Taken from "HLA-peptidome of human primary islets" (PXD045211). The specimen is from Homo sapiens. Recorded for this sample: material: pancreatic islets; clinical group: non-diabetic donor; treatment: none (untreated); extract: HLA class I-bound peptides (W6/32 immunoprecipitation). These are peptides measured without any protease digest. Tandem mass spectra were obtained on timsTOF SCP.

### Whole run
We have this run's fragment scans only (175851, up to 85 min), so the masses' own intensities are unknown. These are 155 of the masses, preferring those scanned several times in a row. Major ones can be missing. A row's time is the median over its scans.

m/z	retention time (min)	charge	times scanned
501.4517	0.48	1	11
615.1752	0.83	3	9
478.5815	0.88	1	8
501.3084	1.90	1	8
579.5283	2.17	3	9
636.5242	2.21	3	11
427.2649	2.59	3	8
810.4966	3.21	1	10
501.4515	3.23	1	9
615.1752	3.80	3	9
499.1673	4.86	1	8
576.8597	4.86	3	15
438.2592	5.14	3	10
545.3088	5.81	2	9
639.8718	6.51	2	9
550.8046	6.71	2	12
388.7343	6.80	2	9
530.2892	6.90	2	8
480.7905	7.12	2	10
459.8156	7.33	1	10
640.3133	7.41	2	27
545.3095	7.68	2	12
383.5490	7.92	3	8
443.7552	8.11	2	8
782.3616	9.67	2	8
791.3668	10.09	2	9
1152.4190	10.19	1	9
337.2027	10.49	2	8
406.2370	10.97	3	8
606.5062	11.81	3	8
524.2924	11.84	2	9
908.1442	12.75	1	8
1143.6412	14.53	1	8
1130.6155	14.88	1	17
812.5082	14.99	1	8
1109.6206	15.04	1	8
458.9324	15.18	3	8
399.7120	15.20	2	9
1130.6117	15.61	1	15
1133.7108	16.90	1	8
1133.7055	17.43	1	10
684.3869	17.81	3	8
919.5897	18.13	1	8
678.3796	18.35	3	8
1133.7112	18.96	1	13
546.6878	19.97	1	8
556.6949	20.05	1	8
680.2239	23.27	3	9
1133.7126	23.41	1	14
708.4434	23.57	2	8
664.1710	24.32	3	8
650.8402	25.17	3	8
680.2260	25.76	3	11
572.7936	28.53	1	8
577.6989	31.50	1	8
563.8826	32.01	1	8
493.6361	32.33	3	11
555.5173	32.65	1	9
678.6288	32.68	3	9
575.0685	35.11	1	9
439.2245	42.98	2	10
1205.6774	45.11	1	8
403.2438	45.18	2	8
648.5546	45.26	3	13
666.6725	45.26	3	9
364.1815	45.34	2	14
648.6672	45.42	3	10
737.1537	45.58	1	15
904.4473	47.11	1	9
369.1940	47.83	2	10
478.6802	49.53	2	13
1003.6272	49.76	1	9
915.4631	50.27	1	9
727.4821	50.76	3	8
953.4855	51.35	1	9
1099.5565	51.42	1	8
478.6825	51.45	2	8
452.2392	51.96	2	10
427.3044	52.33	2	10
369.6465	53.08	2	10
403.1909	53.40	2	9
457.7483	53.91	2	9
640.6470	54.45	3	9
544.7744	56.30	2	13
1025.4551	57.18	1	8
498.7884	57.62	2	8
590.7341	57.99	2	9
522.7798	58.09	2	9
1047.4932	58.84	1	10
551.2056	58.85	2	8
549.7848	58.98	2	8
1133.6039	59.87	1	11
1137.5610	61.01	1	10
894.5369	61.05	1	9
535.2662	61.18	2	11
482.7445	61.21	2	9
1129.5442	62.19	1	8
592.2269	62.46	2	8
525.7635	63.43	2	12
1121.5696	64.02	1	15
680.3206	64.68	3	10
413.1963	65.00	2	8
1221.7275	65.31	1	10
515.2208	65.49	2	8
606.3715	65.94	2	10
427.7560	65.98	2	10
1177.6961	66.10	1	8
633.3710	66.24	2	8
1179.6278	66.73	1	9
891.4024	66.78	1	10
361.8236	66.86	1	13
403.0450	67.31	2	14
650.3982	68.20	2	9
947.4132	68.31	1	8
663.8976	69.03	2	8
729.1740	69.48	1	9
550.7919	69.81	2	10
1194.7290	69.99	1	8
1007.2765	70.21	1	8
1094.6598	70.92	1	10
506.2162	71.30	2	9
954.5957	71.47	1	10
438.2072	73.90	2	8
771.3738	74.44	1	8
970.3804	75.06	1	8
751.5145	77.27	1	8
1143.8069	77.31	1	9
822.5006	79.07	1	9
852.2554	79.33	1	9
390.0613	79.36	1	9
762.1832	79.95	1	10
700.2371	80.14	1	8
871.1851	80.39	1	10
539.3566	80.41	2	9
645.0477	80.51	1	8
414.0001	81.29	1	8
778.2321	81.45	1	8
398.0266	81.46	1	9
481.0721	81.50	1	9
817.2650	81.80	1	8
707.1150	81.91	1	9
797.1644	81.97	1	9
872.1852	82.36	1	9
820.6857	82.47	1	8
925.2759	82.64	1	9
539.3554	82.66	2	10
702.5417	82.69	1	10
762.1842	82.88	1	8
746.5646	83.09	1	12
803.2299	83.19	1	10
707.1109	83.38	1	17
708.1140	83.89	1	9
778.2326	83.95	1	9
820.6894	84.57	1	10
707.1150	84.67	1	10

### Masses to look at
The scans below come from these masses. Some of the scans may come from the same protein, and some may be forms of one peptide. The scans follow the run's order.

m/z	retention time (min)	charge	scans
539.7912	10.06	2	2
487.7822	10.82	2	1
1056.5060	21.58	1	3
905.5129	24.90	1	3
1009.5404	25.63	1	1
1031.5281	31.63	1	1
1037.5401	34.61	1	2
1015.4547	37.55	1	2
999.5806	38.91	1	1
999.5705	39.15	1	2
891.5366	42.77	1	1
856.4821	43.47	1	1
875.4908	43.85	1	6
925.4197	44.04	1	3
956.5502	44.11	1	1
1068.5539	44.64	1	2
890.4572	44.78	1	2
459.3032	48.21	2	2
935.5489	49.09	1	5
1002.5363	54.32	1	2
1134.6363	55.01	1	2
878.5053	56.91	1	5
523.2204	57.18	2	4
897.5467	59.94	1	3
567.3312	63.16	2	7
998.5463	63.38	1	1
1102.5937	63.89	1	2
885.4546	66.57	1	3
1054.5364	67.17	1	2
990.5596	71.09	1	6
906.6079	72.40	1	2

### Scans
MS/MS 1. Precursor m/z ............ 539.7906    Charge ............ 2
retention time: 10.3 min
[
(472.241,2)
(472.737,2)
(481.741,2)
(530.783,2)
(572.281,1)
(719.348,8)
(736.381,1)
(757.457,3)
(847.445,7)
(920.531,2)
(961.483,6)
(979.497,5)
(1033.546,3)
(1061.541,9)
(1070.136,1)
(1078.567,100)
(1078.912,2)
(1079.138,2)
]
Peak assignments: 572.281 is b5, 719.348 is b6 +F, 847.445 is b7 +K, 961.483 is b8 +N, 472.241 is b8-H2O²⁺, 472.737 is b8-NH3²⁺, 530.783 is precursor-H2O²⁺, 1078.567 is precursor
Top hit: RQTEGFKNV (confidence 99%)

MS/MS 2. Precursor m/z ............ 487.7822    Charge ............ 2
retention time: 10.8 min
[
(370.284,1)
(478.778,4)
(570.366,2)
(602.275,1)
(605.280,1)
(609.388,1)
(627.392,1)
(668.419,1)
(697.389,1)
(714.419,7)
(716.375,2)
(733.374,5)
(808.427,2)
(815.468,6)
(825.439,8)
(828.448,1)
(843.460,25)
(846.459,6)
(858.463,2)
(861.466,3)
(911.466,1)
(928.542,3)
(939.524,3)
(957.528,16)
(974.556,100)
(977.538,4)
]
Peak assignments: 605.280 is y6, 733.374 is y7 +K, 846.459 is y8 +L, 370.284 is b3 +KLK, 570.366 is b5 +AE, 627.392 is b6 +G, 714.419 is b7 +S, 843.460 is b8 +E, 828.448 is y8-H2O, 697.389 is b7-NH3, 825.439 is b8-H2O, 815.468 is a8, 478.778 is precursor-H2O²⁺, 974.556 is precursor
Top hit: KLKAEGSEI (confidence 98%)

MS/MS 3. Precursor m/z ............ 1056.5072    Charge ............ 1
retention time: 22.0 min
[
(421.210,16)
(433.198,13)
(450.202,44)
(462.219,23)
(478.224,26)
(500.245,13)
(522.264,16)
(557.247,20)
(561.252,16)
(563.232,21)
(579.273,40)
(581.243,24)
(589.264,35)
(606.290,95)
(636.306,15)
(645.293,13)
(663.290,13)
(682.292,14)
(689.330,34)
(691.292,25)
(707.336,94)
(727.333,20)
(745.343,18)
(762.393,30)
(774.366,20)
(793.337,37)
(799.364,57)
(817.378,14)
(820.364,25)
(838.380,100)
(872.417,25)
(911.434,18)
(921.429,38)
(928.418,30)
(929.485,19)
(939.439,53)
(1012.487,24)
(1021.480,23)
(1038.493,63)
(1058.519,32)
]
Peak assignments: 579.273 is y5, 636.306 is y6 +G, 799.364 is y7 +Y, 928.418 is y8 +E, 421.210 is b3 +KEY, 478.224 is b4 +G, 606.290 is b5 +Q, 707.336 is b6 +T, 838.380 is b7 +M, 939.439 is b8 +T, 589.264 is b5-NH3, 689.330 is b6-H2O, 820.364 is b7-H2O, 921.429 is b8-H2O, 911.434 is a8, 1038.493 is precursor-H2O, 450.202 is YGQT internal
Top hit: KEYGQTMTV (confidence 99%)

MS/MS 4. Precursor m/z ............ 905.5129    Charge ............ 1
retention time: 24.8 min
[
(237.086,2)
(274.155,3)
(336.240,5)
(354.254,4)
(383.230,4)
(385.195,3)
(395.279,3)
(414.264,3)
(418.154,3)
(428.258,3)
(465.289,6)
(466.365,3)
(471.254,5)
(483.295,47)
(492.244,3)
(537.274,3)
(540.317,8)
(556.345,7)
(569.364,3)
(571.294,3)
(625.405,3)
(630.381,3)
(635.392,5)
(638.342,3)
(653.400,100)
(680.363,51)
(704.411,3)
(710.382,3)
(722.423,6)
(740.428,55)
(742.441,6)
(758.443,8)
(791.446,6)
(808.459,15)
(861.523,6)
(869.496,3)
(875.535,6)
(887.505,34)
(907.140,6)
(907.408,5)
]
Peak assignments: 680.363 is y6, 808.459 is y7 +K, 354.254 is b3 +PKK, 483.295 is b4 +E, 540.317 is b5 +G, 653.400 is b6 +L, 740.428 is b7 +S, 465.289 is b4-H2O, 635.392 is b6-H2O, 722.423 is b7-H2O, 625.405 is a6, 887.505 is precursor-H2O, 428.258 is KEGL internal
Top hit: PKKEGLSF (confidence 98%)

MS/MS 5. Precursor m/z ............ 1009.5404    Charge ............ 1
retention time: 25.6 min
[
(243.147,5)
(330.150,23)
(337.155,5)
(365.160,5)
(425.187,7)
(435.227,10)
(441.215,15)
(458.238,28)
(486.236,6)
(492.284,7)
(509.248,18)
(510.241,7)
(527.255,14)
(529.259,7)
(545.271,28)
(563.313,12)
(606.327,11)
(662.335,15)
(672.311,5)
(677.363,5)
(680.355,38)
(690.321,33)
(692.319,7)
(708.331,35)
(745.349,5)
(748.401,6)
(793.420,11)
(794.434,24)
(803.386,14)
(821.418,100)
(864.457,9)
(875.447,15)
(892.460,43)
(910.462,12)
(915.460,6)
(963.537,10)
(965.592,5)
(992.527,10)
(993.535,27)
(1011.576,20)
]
Peak assignments: 794.434 is y7, 330.150 is b3 +SQN, 458.238 is b4 +K, 545.271 is b5 +S, 708.331 is b6 +Y, 821.418 is b7 +L, 892.460 is b8 +A, 441.215 is b4-NH3, 527.255 is b5-H2O, 690.321 is b6-H2O, 875.447 is b8-NH3, 793.420 is a7, 864.457 is a8, 992.527 is precursor-NH3, 243.147 is NK internal, 435.227 is SYLA internal, 492.284 is KSYL internal
Top hit: SQNKSYLAV (confidence 99%)

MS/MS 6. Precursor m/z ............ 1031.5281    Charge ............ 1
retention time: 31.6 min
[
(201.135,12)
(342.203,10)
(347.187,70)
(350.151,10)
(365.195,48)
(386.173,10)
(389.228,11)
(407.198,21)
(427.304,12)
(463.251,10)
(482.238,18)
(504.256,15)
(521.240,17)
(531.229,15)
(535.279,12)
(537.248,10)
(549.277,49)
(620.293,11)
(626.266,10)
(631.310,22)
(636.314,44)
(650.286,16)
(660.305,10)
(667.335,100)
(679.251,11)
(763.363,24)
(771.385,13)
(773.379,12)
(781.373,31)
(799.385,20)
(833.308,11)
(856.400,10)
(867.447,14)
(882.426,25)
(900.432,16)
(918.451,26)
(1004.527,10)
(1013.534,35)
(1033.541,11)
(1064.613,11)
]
Peak assignments: 667.335 is y6, 781.373 is y7 +N, 365.195 is b3 +HLN, 549.277 is b5 +PS, 636.314 is b6 +S, 799.385 is b7 +Y, 900.432 is b8 +T, 763.363 is y7-H2O, 882.426 is b8-H2O, 771.385 is a7, 1013.534 is precursor-H2O, 386.173 is NPSS internal
Top hit: HLNPSSYTI (confidence 99%)

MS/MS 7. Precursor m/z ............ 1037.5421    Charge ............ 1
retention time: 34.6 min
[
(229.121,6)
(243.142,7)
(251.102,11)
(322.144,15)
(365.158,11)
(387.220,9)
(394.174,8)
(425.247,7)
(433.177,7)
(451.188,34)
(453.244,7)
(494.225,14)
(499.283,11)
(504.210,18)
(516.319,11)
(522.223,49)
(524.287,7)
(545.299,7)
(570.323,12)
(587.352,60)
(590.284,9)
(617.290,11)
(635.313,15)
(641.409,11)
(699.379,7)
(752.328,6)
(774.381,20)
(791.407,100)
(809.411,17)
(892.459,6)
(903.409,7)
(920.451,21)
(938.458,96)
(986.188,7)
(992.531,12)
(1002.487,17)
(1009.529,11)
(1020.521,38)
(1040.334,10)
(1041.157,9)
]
Peak assignments: 516.319 is y4, 587.352 is y5 +A, 251.102 is b2 +SY, 322.144 is b3 +A, 451.188 is b4 +E, 522.223 is b5 +A, 635.313 is b6 +L, 791.407 is b7 +R, 920.451 is b8 +E, 229.121 is y2-H2O, 499.283 is y4-NH3, 570.323 is y5-NH3, 699.379 is y6-NH3, 433.177 is b4-H2O, 504.210 is b5-H2O, 617.290 is b6-H2O, 774.381 is b7-NH3, 903.409 is b8-NH3, 494.225 is a5, 892.459 is a8, 1020.521 is precursor-NH3
Top hit: SYAEALREV (confidence 99%)

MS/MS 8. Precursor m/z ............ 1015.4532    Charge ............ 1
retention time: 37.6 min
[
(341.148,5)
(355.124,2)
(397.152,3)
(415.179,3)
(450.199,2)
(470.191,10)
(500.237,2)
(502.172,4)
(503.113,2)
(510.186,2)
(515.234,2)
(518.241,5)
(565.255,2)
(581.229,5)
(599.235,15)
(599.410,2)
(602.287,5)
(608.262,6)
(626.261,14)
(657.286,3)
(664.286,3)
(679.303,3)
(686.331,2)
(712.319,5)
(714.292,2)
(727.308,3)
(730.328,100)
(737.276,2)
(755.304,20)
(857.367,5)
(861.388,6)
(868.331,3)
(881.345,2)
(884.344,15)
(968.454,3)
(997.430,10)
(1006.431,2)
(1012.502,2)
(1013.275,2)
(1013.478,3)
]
Peak assignments: 518.241 is y4, 730.328 is y6 +PD, 626.261 is b6, 755.304 is b7 +E, 884.344 is b8 +E, 500.237 is y4-H2O, 712.319 is y6-H2O, 727.308 is a7, 997.430 is precursor-H2O, 341.148 is PDQ internal, 470.191 is PDQE internal, 502.172 is DQEE internal, 599.235 is PDQEE internal
Top hit: GPMPDQEEL (confidence 99%)

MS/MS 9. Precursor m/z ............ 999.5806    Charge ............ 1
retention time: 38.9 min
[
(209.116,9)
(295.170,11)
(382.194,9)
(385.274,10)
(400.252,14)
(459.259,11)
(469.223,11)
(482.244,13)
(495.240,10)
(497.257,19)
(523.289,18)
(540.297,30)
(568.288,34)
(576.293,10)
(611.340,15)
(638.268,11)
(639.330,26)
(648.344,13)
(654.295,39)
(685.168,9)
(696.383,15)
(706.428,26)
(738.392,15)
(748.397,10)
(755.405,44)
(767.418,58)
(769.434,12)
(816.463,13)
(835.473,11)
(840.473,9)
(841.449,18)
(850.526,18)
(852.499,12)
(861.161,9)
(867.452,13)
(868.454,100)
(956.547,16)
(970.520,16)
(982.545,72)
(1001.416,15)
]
Peak assignments: 469.223 is b5, 568.288 is b6 +V, 639.330 is b7 +A, 767.418 is b8 +K, 868.454 is b9 +T, 540.297 is a6, 840.473 is a9, 982.545 is precursor-NH3, 400.252 is VAKT internal, 497.257 is PWGGV internal
Top hit: APWGGVAKTL (confidence 95%)

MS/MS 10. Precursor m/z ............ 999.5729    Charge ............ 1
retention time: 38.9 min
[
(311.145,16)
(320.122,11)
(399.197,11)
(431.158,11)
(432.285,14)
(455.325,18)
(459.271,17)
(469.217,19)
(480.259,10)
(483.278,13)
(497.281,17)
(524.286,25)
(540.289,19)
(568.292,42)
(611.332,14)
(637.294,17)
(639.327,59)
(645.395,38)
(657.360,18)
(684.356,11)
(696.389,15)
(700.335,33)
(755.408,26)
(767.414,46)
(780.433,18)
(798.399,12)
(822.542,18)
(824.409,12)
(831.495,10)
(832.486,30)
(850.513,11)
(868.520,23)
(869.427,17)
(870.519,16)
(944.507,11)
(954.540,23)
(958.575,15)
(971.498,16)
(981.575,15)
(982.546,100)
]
The same precursor as scan 9 and at about the same time. Recurring here: scan 9's b5, b6, b7 and b8.
Peak assignments: 432.285 is y4, 645.395 is y7 +GGV, 831.495 is y8 +W, 469.217 is b5, 568.292 is b6 +V, 639.327 is b7 +A, 767.414 is b8 +K, 540.289 is a6, 611.332 is a7, 981.575 is precursor-H2O, 982.546 is precursor-NH3
Top hit: APWGGVAKTL (confidence 99%)

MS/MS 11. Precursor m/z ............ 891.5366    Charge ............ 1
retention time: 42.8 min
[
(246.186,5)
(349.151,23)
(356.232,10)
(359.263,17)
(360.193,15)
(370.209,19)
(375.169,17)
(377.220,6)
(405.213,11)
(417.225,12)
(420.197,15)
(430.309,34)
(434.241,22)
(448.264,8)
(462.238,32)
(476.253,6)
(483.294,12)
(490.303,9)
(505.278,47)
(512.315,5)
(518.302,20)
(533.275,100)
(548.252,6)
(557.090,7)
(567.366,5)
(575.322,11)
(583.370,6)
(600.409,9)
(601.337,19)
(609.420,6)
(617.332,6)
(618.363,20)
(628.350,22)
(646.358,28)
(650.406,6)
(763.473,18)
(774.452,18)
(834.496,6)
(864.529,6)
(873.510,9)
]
Peak assignments: 246.186 is y2 +KV, 359.263 is y3 +L, 430.309 is y4 +A, 600.409 is y6 +GL, 763.473 is y7 +Y, 834.496 is y8 +A, 349.151 is b4, 462.238 is b5 +L, 533.275 is b6 +A, 646.358 is b7 +L, 774.452 is b8 +K, 583.370 is y6-NH3, 628.350 is b7-H2O, 434.241 is a5, 505.278 is a6, 618.363 is a7, 873.510 is precursor-H2O, 405.213 is AYGL internal
Top hit: GAYGLALKV (confidence 95%); alternatively GSFGLALKV (confidence 5%)

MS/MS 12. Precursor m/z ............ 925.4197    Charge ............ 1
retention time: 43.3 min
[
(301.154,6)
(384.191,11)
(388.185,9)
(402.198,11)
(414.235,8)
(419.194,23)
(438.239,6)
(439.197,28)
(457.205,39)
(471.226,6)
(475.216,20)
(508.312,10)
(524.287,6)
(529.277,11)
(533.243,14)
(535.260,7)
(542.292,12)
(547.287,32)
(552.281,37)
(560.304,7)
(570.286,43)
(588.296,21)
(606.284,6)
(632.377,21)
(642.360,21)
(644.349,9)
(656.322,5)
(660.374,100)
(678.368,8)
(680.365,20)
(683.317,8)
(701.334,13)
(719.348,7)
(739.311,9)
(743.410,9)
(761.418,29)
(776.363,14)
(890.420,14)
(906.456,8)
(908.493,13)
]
Peak assignments: 739.311 is y7, 301.154 is b3 +SVN, 388.185 is b4 +S, 475.216 is b5 +S, 588.296 is b6 +I, 719.348 is b7 +M, 776.363 is b8 +G, 457.205 is b5-H2O, 570.286 is b6-H2O, 701.334 is b7-H2O, 560.304 is a6, 402.198 is NSSI internal, 419.194 is SSIM internal
Top hit: SVNSSIMGM (confidence 99%)

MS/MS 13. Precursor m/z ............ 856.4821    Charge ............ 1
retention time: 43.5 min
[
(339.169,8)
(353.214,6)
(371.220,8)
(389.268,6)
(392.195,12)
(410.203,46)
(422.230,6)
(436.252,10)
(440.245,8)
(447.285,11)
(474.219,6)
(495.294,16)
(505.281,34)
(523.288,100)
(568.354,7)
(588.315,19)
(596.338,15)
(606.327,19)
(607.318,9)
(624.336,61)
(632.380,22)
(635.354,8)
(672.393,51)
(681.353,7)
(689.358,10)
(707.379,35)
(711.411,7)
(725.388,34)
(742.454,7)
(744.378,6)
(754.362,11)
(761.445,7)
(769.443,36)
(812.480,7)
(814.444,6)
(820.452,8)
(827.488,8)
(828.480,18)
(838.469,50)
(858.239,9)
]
Peak assignments: 447.285 is y4, 672.393 is y7 +PGA, 769.443 is y8 +P, 339.169 is b4, 410.203 is b5 +A, 523.288 is b6 +L, 624.336 is b7 +T, 725.388 is b8 +T, 392.195 is b5-H2O, 505.281 is b6-H2O, 606.327 is b7-H2O, 707.379 is b8-H2O, 495.294 is a6, 596.338 is a7, 838.469 is precursor-H2O, 436.252 is PPGAL internal, 440.245 is PGALT internal
Top hit: SPPGALTTL (confidence 99%)

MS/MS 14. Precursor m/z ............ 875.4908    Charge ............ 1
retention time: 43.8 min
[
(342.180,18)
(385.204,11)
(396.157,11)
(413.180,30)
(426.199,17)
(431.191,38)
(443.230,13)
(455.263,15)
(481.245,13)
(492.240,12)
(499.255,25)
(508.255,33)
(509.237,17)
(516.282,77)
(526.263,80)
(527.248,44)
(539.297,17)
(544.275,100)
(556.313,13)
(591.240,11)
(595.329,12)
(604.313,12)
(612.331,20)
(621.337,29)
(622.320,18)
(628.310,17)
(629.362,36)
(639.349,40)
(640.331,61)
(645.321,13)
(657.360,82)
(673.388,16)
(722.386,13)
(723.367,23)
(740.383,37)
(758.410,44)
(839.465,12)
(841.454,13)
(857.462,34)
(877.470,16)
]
Peak assignments: 673.388 is y7, 431.191 is b5, 544.275 is b6 +I, 657.360 is b7 +L, 758.410 is b8 +T, 413.180 is b5-H2O, 526.263 is b6-H2O, 527.248 is b6-NH3, 639.349 is b7-H2O, 640.331 is b7-NH3, 516.282 is a6, 629.362 is a7, 342.180 is NGGI internal
Top hit: TTNGGILTV (confidence 99%)

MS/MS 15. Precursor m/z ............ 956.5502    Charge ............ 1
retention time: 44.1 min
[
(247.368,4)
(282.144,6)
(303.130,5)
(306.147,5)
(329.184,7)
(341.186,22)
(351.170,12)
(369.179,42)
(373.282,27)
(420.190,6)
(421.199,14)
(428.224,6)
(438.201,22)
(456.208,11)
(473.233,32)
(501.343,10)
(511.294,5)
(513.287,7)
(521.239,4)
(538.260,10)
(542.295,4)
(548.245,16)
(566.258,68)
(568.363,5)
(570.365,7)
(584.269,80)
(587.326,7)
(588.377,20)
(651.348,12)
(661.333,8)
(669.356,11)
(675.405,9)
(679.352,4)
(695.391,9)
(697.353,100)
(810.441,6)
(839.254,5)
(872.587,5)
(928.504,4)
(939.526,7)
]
Peak assignments: 373.282 is y3 +LLK, 501.343 is y4 +Q, 588.377 is y5 +S, 675.405 is y6 +S, 282.144 is b3 +(-17.03)-QIG, 369.179 is b4 +S, 456.208 is b5 +S, 584.269 is b6 +Q, 697.353 is b7 +L, 810.441 is b8 +L, 570.365 is y5-H2O, 351.170 is b4-H2O, 438.201 is b5-H2O, 566.258 is b6-H2O, 679.352 is b7-H2O, 341.186 is a4, 669.356 is a7, 939.526 is precursor-NH3, 303.130 is SSQ internal, 329.184 is SQL internal
Top hit: (-17.03)-QIGSSQLLK (confidence 99%)

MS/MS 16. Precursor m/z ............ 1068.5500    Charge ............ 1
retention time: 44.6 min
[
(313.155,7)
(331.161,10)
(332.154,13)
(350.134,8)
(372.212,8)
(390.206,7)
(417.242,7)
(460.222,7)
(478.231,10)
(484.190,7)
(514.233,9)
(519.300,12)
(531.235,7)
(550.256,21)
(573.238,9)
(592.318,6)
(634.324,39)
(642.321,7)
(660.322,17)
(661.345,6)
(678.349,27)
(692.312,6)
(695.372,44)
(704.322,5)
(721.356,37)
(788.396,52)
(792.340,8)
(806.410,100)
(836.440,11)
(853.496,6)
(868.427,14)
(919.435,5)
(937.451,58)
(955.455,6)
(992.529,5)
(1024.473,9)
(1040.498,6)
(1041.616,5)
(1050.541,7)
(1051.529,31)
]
Peak assignments: 519.300 is y4, 634.324 is y5 +D, 721.356 is y6 +S, 868.427 is y7 +F, 550.256 is b5, 678.349 is b6 +K, 806.410 is b7 +Q, 937.451 is b8 +M, 788.396 is b7-H2O, 919.435 is b8-H2O, 1050.541 is precursor-H2O, 1051.529 is precursor-NH3, 313.155 is SDK-H2O internal, 331.161 is SDK internal, 350.134 is FSD internal, 478.231 is FSDK internal
Top hit: SLFSDKQMI (confidence 99%)

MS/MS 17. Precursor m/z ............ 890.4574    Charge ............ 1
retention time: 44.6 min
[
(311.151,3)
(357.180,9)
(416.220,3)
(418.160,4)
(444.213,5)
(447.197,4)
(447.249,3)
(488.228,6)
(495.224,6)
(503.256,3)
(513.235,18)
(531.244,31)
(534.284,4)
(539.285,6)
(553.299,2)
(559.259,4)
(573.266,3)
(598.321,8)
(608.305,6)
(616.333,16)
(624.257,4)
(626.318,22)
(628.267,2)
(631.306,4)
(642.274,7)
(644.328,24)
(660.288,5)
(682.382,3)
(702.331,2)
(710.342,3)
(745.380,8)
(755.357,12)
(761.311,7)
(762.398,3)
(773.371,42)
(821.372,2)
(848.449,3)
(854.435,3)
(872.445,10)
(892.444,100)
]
Peak assignments: 447.249 is y4, 534.284 is y5 +S, 762.398 is y7 +ID, 357.180 is b4, 444.213 is b5 +S, 531.244 is b6 +S, 644.328 is b7 +L, 773.371 is b8 +E, 631.306 is y6-H2O, 513.235 is b6-H2O, 626.318 is b7-H2O, 755.357 is b8-H2O, 416.220 is a5, 503.256 is a6, 616.333 is a7, 745.380 is a8, 872.445 is precursor-H2O
Top hit: AGIDSSLEV (confidence 98%)

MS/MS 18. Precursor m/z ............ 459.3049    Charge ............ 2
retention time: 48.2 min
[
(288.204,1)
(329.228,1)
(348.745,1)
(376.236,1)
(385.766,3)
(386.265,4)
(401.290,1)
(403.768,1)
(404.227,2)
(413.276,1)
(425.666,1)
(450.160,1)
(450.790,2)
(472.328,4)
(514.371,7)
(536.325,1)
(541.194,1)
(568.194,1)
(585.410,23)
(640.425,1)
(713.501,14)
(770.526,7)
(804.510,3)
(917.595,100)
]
Peak assignments: 288.204 is y2 +RI, 401.290 is y3 +L, 514.371 is y4 +I, 585.410 is y5 +A, 713.501 is y6 +K, 770.526 is y7 +G, 385.766 is y7²⁺, 404.227 is b4, 348.745 is y6-NH3²⁺, 376.236 is a4, 450.790 is precursor-NH3²⁺, 917.595 is precursor
Top hit: FGKAILRI (confidence 99%)

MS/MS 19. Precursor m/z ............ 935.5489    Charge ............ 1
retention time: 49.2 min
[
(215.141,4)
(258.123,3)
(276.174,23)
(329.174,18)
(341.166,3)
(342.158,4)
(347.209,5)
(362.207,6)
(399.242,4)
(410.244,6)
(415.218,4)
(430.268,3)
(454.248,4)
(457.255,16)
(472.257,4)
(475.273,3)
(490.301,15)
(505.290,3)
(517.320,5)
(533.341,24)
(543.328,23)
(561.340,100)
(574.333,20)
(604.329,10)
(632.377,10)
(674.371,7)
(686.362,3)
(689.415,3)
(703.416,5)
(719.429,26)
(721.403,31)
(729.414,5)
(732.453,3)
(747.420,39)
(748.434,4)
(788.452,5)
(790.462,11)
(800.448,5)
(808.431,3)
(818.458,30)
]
Peak assignments: 574.333 is y5, 721.403 is y6 +F, 215.141 is b2 +TI, 362.207 is b3 +F, 490.301 is b4 +K, 561.340 is b5 +A, 747.420 is b6 +W, 818.458 is b7 +A, 543.328 is b5-H2O, 729.414 is b6-H2O, 800.448 is b7-H2O, 533.341 is a5, 719.429 is a6, 790.462 is a7, 258.123 is AW internal, 276.174 is FK internal, 347.209 is FKA internal, 457.255 is KAWA internal, 748.434 is b6+i
Top hit: TIFKAWAV (confidence 99%)

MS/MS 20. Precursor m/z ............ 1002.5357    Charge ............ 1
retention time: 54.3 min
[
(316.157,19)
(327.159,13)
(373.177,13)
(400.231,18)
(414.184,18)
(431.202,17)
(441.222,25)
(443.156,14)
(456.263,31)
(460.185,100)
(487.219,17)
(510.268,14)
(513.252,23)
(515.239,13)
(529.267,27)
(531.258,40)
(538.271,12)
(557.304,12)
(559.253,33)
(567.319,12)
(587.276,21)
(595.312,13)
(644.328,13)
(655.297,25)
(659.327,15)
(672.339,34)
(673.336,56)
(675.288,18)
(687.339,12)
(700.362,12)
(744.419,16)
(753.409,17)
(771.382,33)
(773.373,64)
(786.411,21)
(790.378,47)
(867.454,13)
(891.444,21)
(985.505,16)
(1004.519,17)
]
Peak assignments: 790.378 is y7, 456.263 is b4, 672.339 is b6 +TD, 529.267 is y5-H2O, 587.276 is y6-NH3, 985.505 is precursor-NH3, 316.157 is TDV internal, 373.177 is GTDV internal, 460.185 is WGTD internal
Top hit: VIWGTDVNV (confidence 99%)

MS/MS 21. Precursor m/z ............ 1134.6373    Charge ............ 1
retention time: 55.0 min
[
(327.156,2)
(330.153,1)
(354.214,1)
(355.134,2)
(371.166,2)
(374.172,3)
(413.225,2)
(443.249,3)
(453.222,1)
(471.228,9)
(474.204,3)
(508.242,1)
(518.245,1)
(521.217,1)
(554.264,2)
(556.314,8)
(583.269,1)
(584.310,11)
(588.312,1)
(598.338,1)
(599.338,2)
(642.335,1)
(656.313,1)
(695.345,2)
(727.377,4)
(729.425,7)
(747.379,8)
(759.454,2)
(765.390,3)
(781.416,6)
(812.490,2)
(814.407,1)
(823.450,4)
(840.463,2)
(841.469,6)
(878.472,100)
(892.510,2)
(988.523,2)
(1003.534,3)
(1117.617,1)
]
Peak assignments: 781.416 is y6, 878.472 is y7 +P, 354.214 is b3 +KQP, 598.338 is b5 +PF, 727.377 is b6 +E, 840.463 is b7 +I, 1003.534 is b8 +Y, 988.523 is y8-H2O, 823.450 is b7-NH3, 374.172 is PFE internal, 471.228 is PPFE internal, 584.310 is PPFEI internal, 747.379 is PPFEIY internal
Top hit: KQPPFEIYL (confidence 99%)

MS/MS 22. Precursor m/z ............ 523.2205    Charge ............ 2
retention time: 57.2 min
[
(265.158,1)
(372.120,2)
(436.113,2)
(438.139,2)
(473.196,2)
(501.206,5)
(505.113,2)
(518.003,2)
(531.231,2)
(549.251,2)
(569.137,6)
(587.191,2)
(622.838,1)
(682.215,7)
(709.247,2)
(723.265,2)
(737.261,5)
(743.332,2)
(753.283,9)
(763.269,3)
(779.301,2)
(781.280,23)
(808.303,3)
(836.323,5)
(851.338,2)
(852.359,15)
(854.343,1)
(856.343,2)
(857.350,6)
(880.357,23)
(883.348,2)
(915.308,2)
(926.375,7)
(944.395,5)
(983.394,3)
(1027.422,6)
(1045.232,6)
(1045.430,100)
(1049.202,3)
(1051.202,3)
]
Peak assignments: 265.158 is y2 +FV, 531.231 is y4 +YC, 743.332 is y6 +DP, 857.350 is y7 +N, 944.395 is y8 +S, 781.280 is b7, 926.375 is y8-H2O, 763.269 is b7-H2O, 1045.430 is precursor
Top hit: TSNDPYCFV (confidence 90%)

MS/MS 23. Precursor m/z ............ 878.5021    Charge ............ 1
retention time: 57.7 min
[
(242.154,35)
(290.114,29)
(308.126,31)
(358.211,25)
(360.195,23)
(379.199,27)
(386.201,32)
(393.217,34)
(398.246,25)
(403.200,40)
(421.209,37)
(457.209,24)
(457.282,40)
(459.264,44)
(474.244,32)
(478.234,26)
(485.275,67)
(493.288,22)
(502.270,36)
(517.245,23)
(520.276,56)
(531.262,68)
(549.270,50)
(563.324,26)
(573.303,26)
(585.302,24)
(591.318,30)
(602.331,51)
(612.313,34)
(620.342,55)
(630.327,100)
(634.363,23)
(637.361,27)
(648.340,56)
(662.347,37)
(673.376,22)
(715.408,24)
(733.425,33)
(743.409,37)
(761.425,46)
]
Peak assignments: 637.361 is y6, 242.154 is b3 +GLA, 398.246 is b5 +VG, 485.275 is b6 +S, 648.340 is b7 +Y, 761.425 is b8 +L, 520.276 is y5-H2O, 630.327 is b7-H2O, 743.409 is b8-H2O, 457.282 is a6, 620.342 is a7, 733.425 is a8, 290.114 is GSY-H2O internal, 308.126 is GSY internal, 421.209 is GSYL internal
Top hit: GLAVGSYLV (confidence 99%)

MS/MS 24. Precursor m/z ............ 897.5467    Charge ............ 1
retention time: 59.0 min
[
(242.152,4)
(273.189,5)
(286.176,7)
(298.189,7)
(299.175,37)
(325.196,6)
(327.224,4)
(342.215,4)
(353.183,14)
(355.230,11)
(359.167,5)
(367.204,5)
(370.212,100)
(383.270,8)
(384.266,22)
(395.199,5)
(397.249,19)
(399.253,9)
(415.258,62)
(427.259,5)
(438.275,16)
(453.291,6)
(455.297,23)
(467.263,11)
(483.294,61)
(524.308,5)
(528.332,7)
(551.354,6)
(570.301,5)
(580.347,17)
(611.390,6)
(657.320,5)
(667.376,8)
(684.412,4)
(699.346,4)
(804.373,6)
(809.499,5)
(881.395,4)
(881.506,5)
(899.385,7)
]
Peak assignments: 415.258 is y4, 528.332 is y5 +I, 299.175 is b3 +GLQ, 370.212 is b4 +A, 483.294 is b5 +I, 580.347 is b6 +P, 397.249 is y4-H2O, 353.183 is b4-NH3, 342.215 is a4, 455.297 is a5, 242.152 is LQ internal
Top hit: GLQAIPLSV (confidence 99%)

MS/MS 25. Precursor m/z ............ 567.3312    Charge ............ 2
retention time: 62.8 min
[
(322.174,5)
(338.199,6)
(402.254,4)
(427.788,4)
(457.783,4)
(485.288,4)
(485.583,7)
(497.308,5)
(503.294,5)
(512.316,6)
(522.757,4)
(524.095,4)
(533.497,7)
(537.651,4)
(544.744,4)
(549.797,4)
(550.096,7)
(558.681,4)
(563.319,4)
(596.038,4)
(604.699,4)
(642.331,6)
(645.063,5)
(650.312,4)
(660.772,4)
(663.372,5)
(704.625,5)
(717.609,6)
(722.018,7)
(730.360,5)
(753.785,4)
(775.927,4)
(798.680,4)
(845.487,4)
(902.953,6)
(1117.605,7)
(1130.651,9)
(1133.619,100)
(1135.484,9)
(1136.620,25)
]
Peak assignments: nothing assigned
Top hit: unassigned

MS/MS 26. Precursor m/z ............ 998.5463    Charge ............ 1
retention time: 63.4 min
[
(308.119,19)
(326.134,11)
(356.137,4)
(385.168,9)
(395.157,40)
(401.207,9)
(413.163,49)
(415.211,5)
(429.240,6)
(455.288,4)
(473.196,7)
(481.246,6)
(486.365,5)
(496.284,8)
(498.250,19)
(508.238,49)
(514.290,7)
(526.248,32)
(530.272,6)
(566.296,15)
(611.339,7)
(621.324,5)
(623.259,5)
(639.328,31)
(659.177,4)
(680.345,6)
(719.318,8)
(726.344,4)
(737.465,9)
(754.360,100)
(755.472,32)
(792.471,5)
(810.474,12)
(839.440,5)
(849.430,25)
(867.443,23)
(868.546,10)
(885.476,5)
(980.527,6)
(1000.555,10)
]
Peak assignments: 810.474 is y7, 326.134 is b3 +GMH, 413.163 is b4 +S, 526.248 is b5 +I, 639.328 is b6 +L, 754.360 is b7 +D, 867.443 is b8 +I, 455.288 is y4-H2O, 792.471 is y7-H2O, 395.157 is b4-H2O, 508.238 is b5-H2O, 621.324 is b6-H2O, 849.430 is b8-H2O, 385.168 is a4, 498.250 is a5, 611.339 is a6, 839.440 is a8, 980.527 is precursor-H2O, 356.137 is MHS internal, 429.240 is SILD internal
Top hit: GMHSILDII (confidence 98%)

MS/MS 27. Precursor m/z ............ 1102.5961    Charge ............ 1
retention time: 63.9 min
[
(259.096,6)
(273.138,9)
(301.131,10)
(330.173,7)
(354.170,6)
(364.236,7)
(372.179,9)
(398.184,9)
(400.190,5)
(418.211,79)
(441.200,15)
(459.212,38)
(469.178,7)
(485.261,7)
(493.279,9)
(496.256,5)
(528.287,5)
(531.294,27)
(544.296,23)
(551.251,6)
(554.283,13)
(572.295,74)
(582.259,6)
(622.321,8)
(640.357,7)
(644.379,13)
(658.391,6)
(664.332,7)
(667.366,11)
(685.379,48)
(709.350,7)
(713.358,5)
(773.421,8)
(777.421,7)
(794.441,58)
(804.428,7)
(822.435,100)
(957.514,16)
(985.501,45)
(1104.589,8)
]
Peak assignments: 418.211 is y3 +HYV, 531.294 is y4 +L, 644.379 is y5 +L, 773.421 is y6 +E, 459.212 is b4, 572.295 is b5 +L, 685.379 is b6 +L, 822.435 is b7 +H, 985.501 is b8 +Y, 441.200 is b4-H2O, 554.283 is b5-H2O, 667.366 is b6-H2O, 804.428 is b7-H2O, 544.296 is a5, 794.441 is a7, 957.514 is a8, 259.096 is EE internal, 273.138 is HY-CO internal, 301.131 is HY internal, 354.170 is LEE-H2O internal, 364.236 is LLH internal, 372.179 is LEE internal, 485.261 is LEEL internal, 493.279 is ELLH internal
Top hit: SLEELLHYV (confidence 99%)

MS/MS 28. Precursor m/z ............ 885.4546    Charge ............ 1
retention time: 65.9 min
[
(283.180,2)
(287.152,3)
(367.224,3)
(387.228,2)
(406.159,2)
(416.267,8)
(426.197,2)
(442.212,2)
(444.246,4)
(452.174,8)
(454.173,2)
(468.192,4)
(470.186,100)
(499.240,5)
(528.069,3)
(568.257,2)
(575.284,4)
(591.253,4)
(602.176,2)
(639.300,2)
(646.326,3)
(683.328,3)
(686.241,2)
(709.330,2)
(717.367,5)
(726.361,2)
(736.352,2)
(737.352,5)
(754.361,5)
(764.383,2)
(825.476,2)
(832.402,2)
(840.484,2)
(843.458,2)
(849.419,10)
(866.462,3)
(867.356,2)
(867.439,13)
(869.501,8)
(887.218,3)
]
Peak assignments: 387.228 is y4, 444.246 is y5 +G, 575.284 is y6 +M, 646.326 is y7 +A, 717.367 is y8 +A, 442.212 is b5, 499.240 is b6 +G, 683.328 is b8 +PS, 754.361 is b9 +A, 736.352 is b9-H2O, 726.361 is a9, 867.439 is precursor-H2O
Top hit: PAAAMGPSAL (confidence 99%)

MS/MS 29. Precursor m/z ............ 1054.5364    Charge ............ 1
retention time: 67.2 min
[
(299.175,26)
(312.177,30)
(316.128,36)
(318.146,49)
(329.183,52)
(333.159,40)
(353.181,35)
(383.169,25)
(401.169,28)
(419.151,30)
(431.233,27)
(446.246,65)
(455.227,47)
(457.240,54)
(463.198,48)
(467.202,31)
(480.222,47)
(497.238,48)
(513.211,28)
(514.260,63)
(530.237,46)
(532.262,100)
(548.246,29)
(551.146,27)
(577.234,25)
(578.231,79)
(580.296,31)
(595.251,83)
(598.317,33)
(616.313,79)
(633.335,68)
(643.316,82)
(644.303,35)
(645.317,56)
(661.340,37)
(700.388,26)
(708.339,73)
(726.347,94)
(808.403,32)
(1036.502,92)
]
Peak assignments: 726.347 is y6, 329.183 is b3 +SQI, 457.240 is b4 +Q, 514.260 is b5 +G, 661.340 is b6 +F, 808.403 is b7 +F, 708.339 is y6-H2O, 497.238 is b5-NH3, 643.316 is b6-H2O, 644.303 is b6-NH3, 633.335 is a6, 1036.502 is precursor-H2O, 299.175 is IQG internal, 333.159 is QGF internal, 446.246 is IQGF internal, 480.222 is QGFF internal
Top hit: SQIQGFFDI (confidence 99%)

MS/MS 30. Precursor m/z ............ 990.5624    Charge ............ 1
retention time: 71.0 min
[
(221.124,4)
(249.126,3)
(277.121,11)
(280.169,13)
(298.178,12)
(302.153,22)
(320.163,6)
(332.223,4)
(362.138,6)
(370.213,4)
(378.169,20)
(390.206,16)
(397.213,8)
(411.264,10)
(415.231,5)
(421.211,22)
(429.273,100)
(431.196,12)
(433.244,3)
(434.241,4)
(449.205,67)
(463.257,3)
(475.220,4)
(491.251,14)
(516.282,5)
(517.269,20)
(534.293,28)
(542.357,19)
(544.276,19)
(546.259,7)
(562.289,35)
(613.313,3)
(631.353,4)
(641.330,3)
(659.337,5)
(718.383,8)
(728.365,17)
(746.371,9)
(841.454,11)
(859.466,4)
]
Peak assignments: 332.223 is y3 +SLL, 429.273 is y4 +P, 542.357 is y5 +L, 320.163 is b3 +ATF, 449.205 is b4 +E, 562.289 is b5 +L, 659.337 is b6 +P, 746.371 is b7 +S, 859.466 is b8 +L, 411.264 is y4-H2O, 431.196 is b4-H2O, 544.276 is b5-H2O, 641.330 is b6-H2O, 728.365 is b7-H2O, 841.454 is b8-H2O, 421.211 is a4, 534.293 is a5, 631.353 is a6, 718.383 is a7, 249.126 is TF internal, 277.121 is FE internal, 280.169 is LPS-H2O internal, 298.178 is LPS internal, 378.169 is TFE internal, 390.206 is FEL internal, 491.251 is TFEL internal
Top hit: ATFELPSLL (confidence 99%)

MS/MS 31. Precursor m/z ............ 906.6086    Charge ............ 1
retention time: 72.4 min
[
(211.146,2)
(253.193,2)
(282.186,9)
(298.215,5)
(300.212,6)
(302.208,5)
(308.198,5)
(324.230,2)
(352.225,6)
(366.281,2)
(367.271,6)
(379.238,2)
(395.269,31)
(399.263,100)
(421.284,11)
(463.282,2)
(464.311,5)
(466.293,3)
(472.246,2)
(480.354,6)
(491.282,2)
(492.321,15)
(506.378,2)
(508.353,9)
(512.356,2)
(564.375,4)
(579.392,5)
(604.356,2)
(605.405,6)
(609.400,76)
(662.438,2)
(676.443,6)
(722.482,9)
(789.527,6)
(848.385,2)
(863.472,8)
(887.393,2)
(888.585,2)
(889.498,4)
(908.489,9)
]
Peak assignments: 302.208 is y3 +LAV, 399.263 is y4 +P, 609.400 is y6 +PI, 722.482 is y7 +I, 298.215 is b3 +ALI, 395.269 is b4 +P, 508.353 is b5 +I, 605.405 is b6 +P, 789.527 is b8 +LA, 367.271 is a4, 480.354 is a5, 211.146 is IP internal, 282.186 is PLA internal, 308.198 is PIP internal, 324.230 is LIP internal, 421.284 is IPIP internal, 492.321 is PIPLA internal
Top hit: ALIPIPLAV (confidence 70%); alternatively LLAPLPGLL (confidence 15%); alternatively LPLALPAVL (confidence 10%)

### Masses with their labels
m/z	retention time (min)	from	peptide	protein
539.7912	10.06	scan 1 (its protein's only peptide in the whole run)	RQTEGFKNV	DPP3 (rests on one peptide)
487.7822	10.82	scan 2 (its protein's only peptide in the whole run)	KLKAEGSEI	P4HB (rests on one peptide)
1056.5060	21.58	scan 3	KEYGQTMTV	IRF6
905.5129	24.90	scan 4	PKKEGLSF	RAB11FIP1
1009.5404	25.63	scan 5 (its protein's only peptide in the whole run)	SQNKSYLAV	NOL7 (rests on one peptide)
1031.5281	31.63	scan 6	HLNPSSYTI	COBLL1
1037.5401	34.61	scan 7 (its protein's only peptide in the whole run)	SYAEALREV	ATP6V1B1 (or a close relative) (rests on one peptide)
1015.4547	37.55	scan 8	GPMPDQEEL	IRF6
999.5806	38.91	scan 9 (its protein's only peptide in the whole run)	APWGGVAKTL	PLA2G15 (rests on one peptide)
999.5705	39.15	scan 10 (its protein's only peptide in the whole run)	APWGGVAKTL	PLA2G15 (rests on one peptide)
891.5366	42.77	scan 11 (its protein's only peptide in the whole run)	GAYGLALKV	TNS2 (rests on one peptide)
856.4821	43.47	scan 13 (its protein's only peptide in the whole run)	SPPGALTTL	RARA (rests on one peptide)
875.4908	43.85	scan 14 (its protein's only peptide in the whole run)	TTNGGILTV	FYTTD1 (rests on one peptide)
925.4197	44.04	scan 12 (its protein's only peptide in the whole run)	SVNSSIMGM	CREB5 (rests on one peptide)
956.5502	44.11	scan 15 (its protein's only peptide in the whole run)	(-17.03)-QIGSSQLLK	KANSL3 (rests on one peptide)
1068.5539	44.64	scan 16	SLFSDKQMI	MCM4
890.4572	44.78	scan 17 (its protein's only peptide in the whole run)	AGIDSSLEV	MED13L (rests on one peptide)
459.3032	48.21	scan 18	FGKAILRI	SGPP1
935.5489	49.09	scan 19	TIFKAWAV	IRF6
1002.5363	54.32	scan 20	VIWGTDVNV	MCM4
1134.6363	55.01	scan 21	KQPPFEIYL	IRF6
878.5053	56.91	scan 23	GLAVGSYLV	CYB5R1
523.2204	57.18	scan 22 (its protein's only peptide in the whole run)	TSNDPYCFV	TIAL1 (rests on one peptide)
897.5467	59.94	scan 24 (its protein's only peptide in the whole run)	GLQAIPLSV	PRPF39 (rests on one peptide)
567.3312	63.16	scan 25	unknown	-
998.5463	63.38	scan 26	GMHSILDII	SGPP1
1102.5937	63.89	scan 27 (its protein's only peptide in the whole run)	SLEELLHYV	RMND5B (rests on one peptide)
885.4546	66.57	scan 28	PAAAMGPSAL	THOC3
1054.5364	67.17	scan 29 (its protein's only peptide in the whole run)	SQIQGFFDI	PRPS1 (or a close relative) (rests on one peptide)
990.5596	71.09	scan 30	ATFELPSLL	RAB11FIP1
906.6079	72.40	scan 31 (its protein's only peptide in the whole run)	ALIPIPLAV (uncertain)	CD58, if the peptide is right (rests on one peptide)

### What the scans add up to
- Scans 3, 8, 19 and 21: 4 peptides of Interferon regulatory factor 6 (IRF6, O14896). These scans cover residues 55-62, 235-243, 257-265 and 365-373 of its 467 residues.
- Scans 4 and 30: 2 peptides of Rab11 family-interacting protein 1 (RAB11FIP1, Q6WKZ4). These scans cover residues 70-78 and 294-301 of its 1283 residues.
- Scans 16 and 20: 2 peptides of DNA replication licensing factor MCM4 (MCM4, P33991). These scans cover residues 151-159 and 344-352 of its 863 residues.
- Scans 18 and 26: 2 peptides of Sphingosine-1-phosphate phosphatase 1 (SGPP1, Q9BX95). These scans cover residues 253-261 and 362-369 of its 441 residues.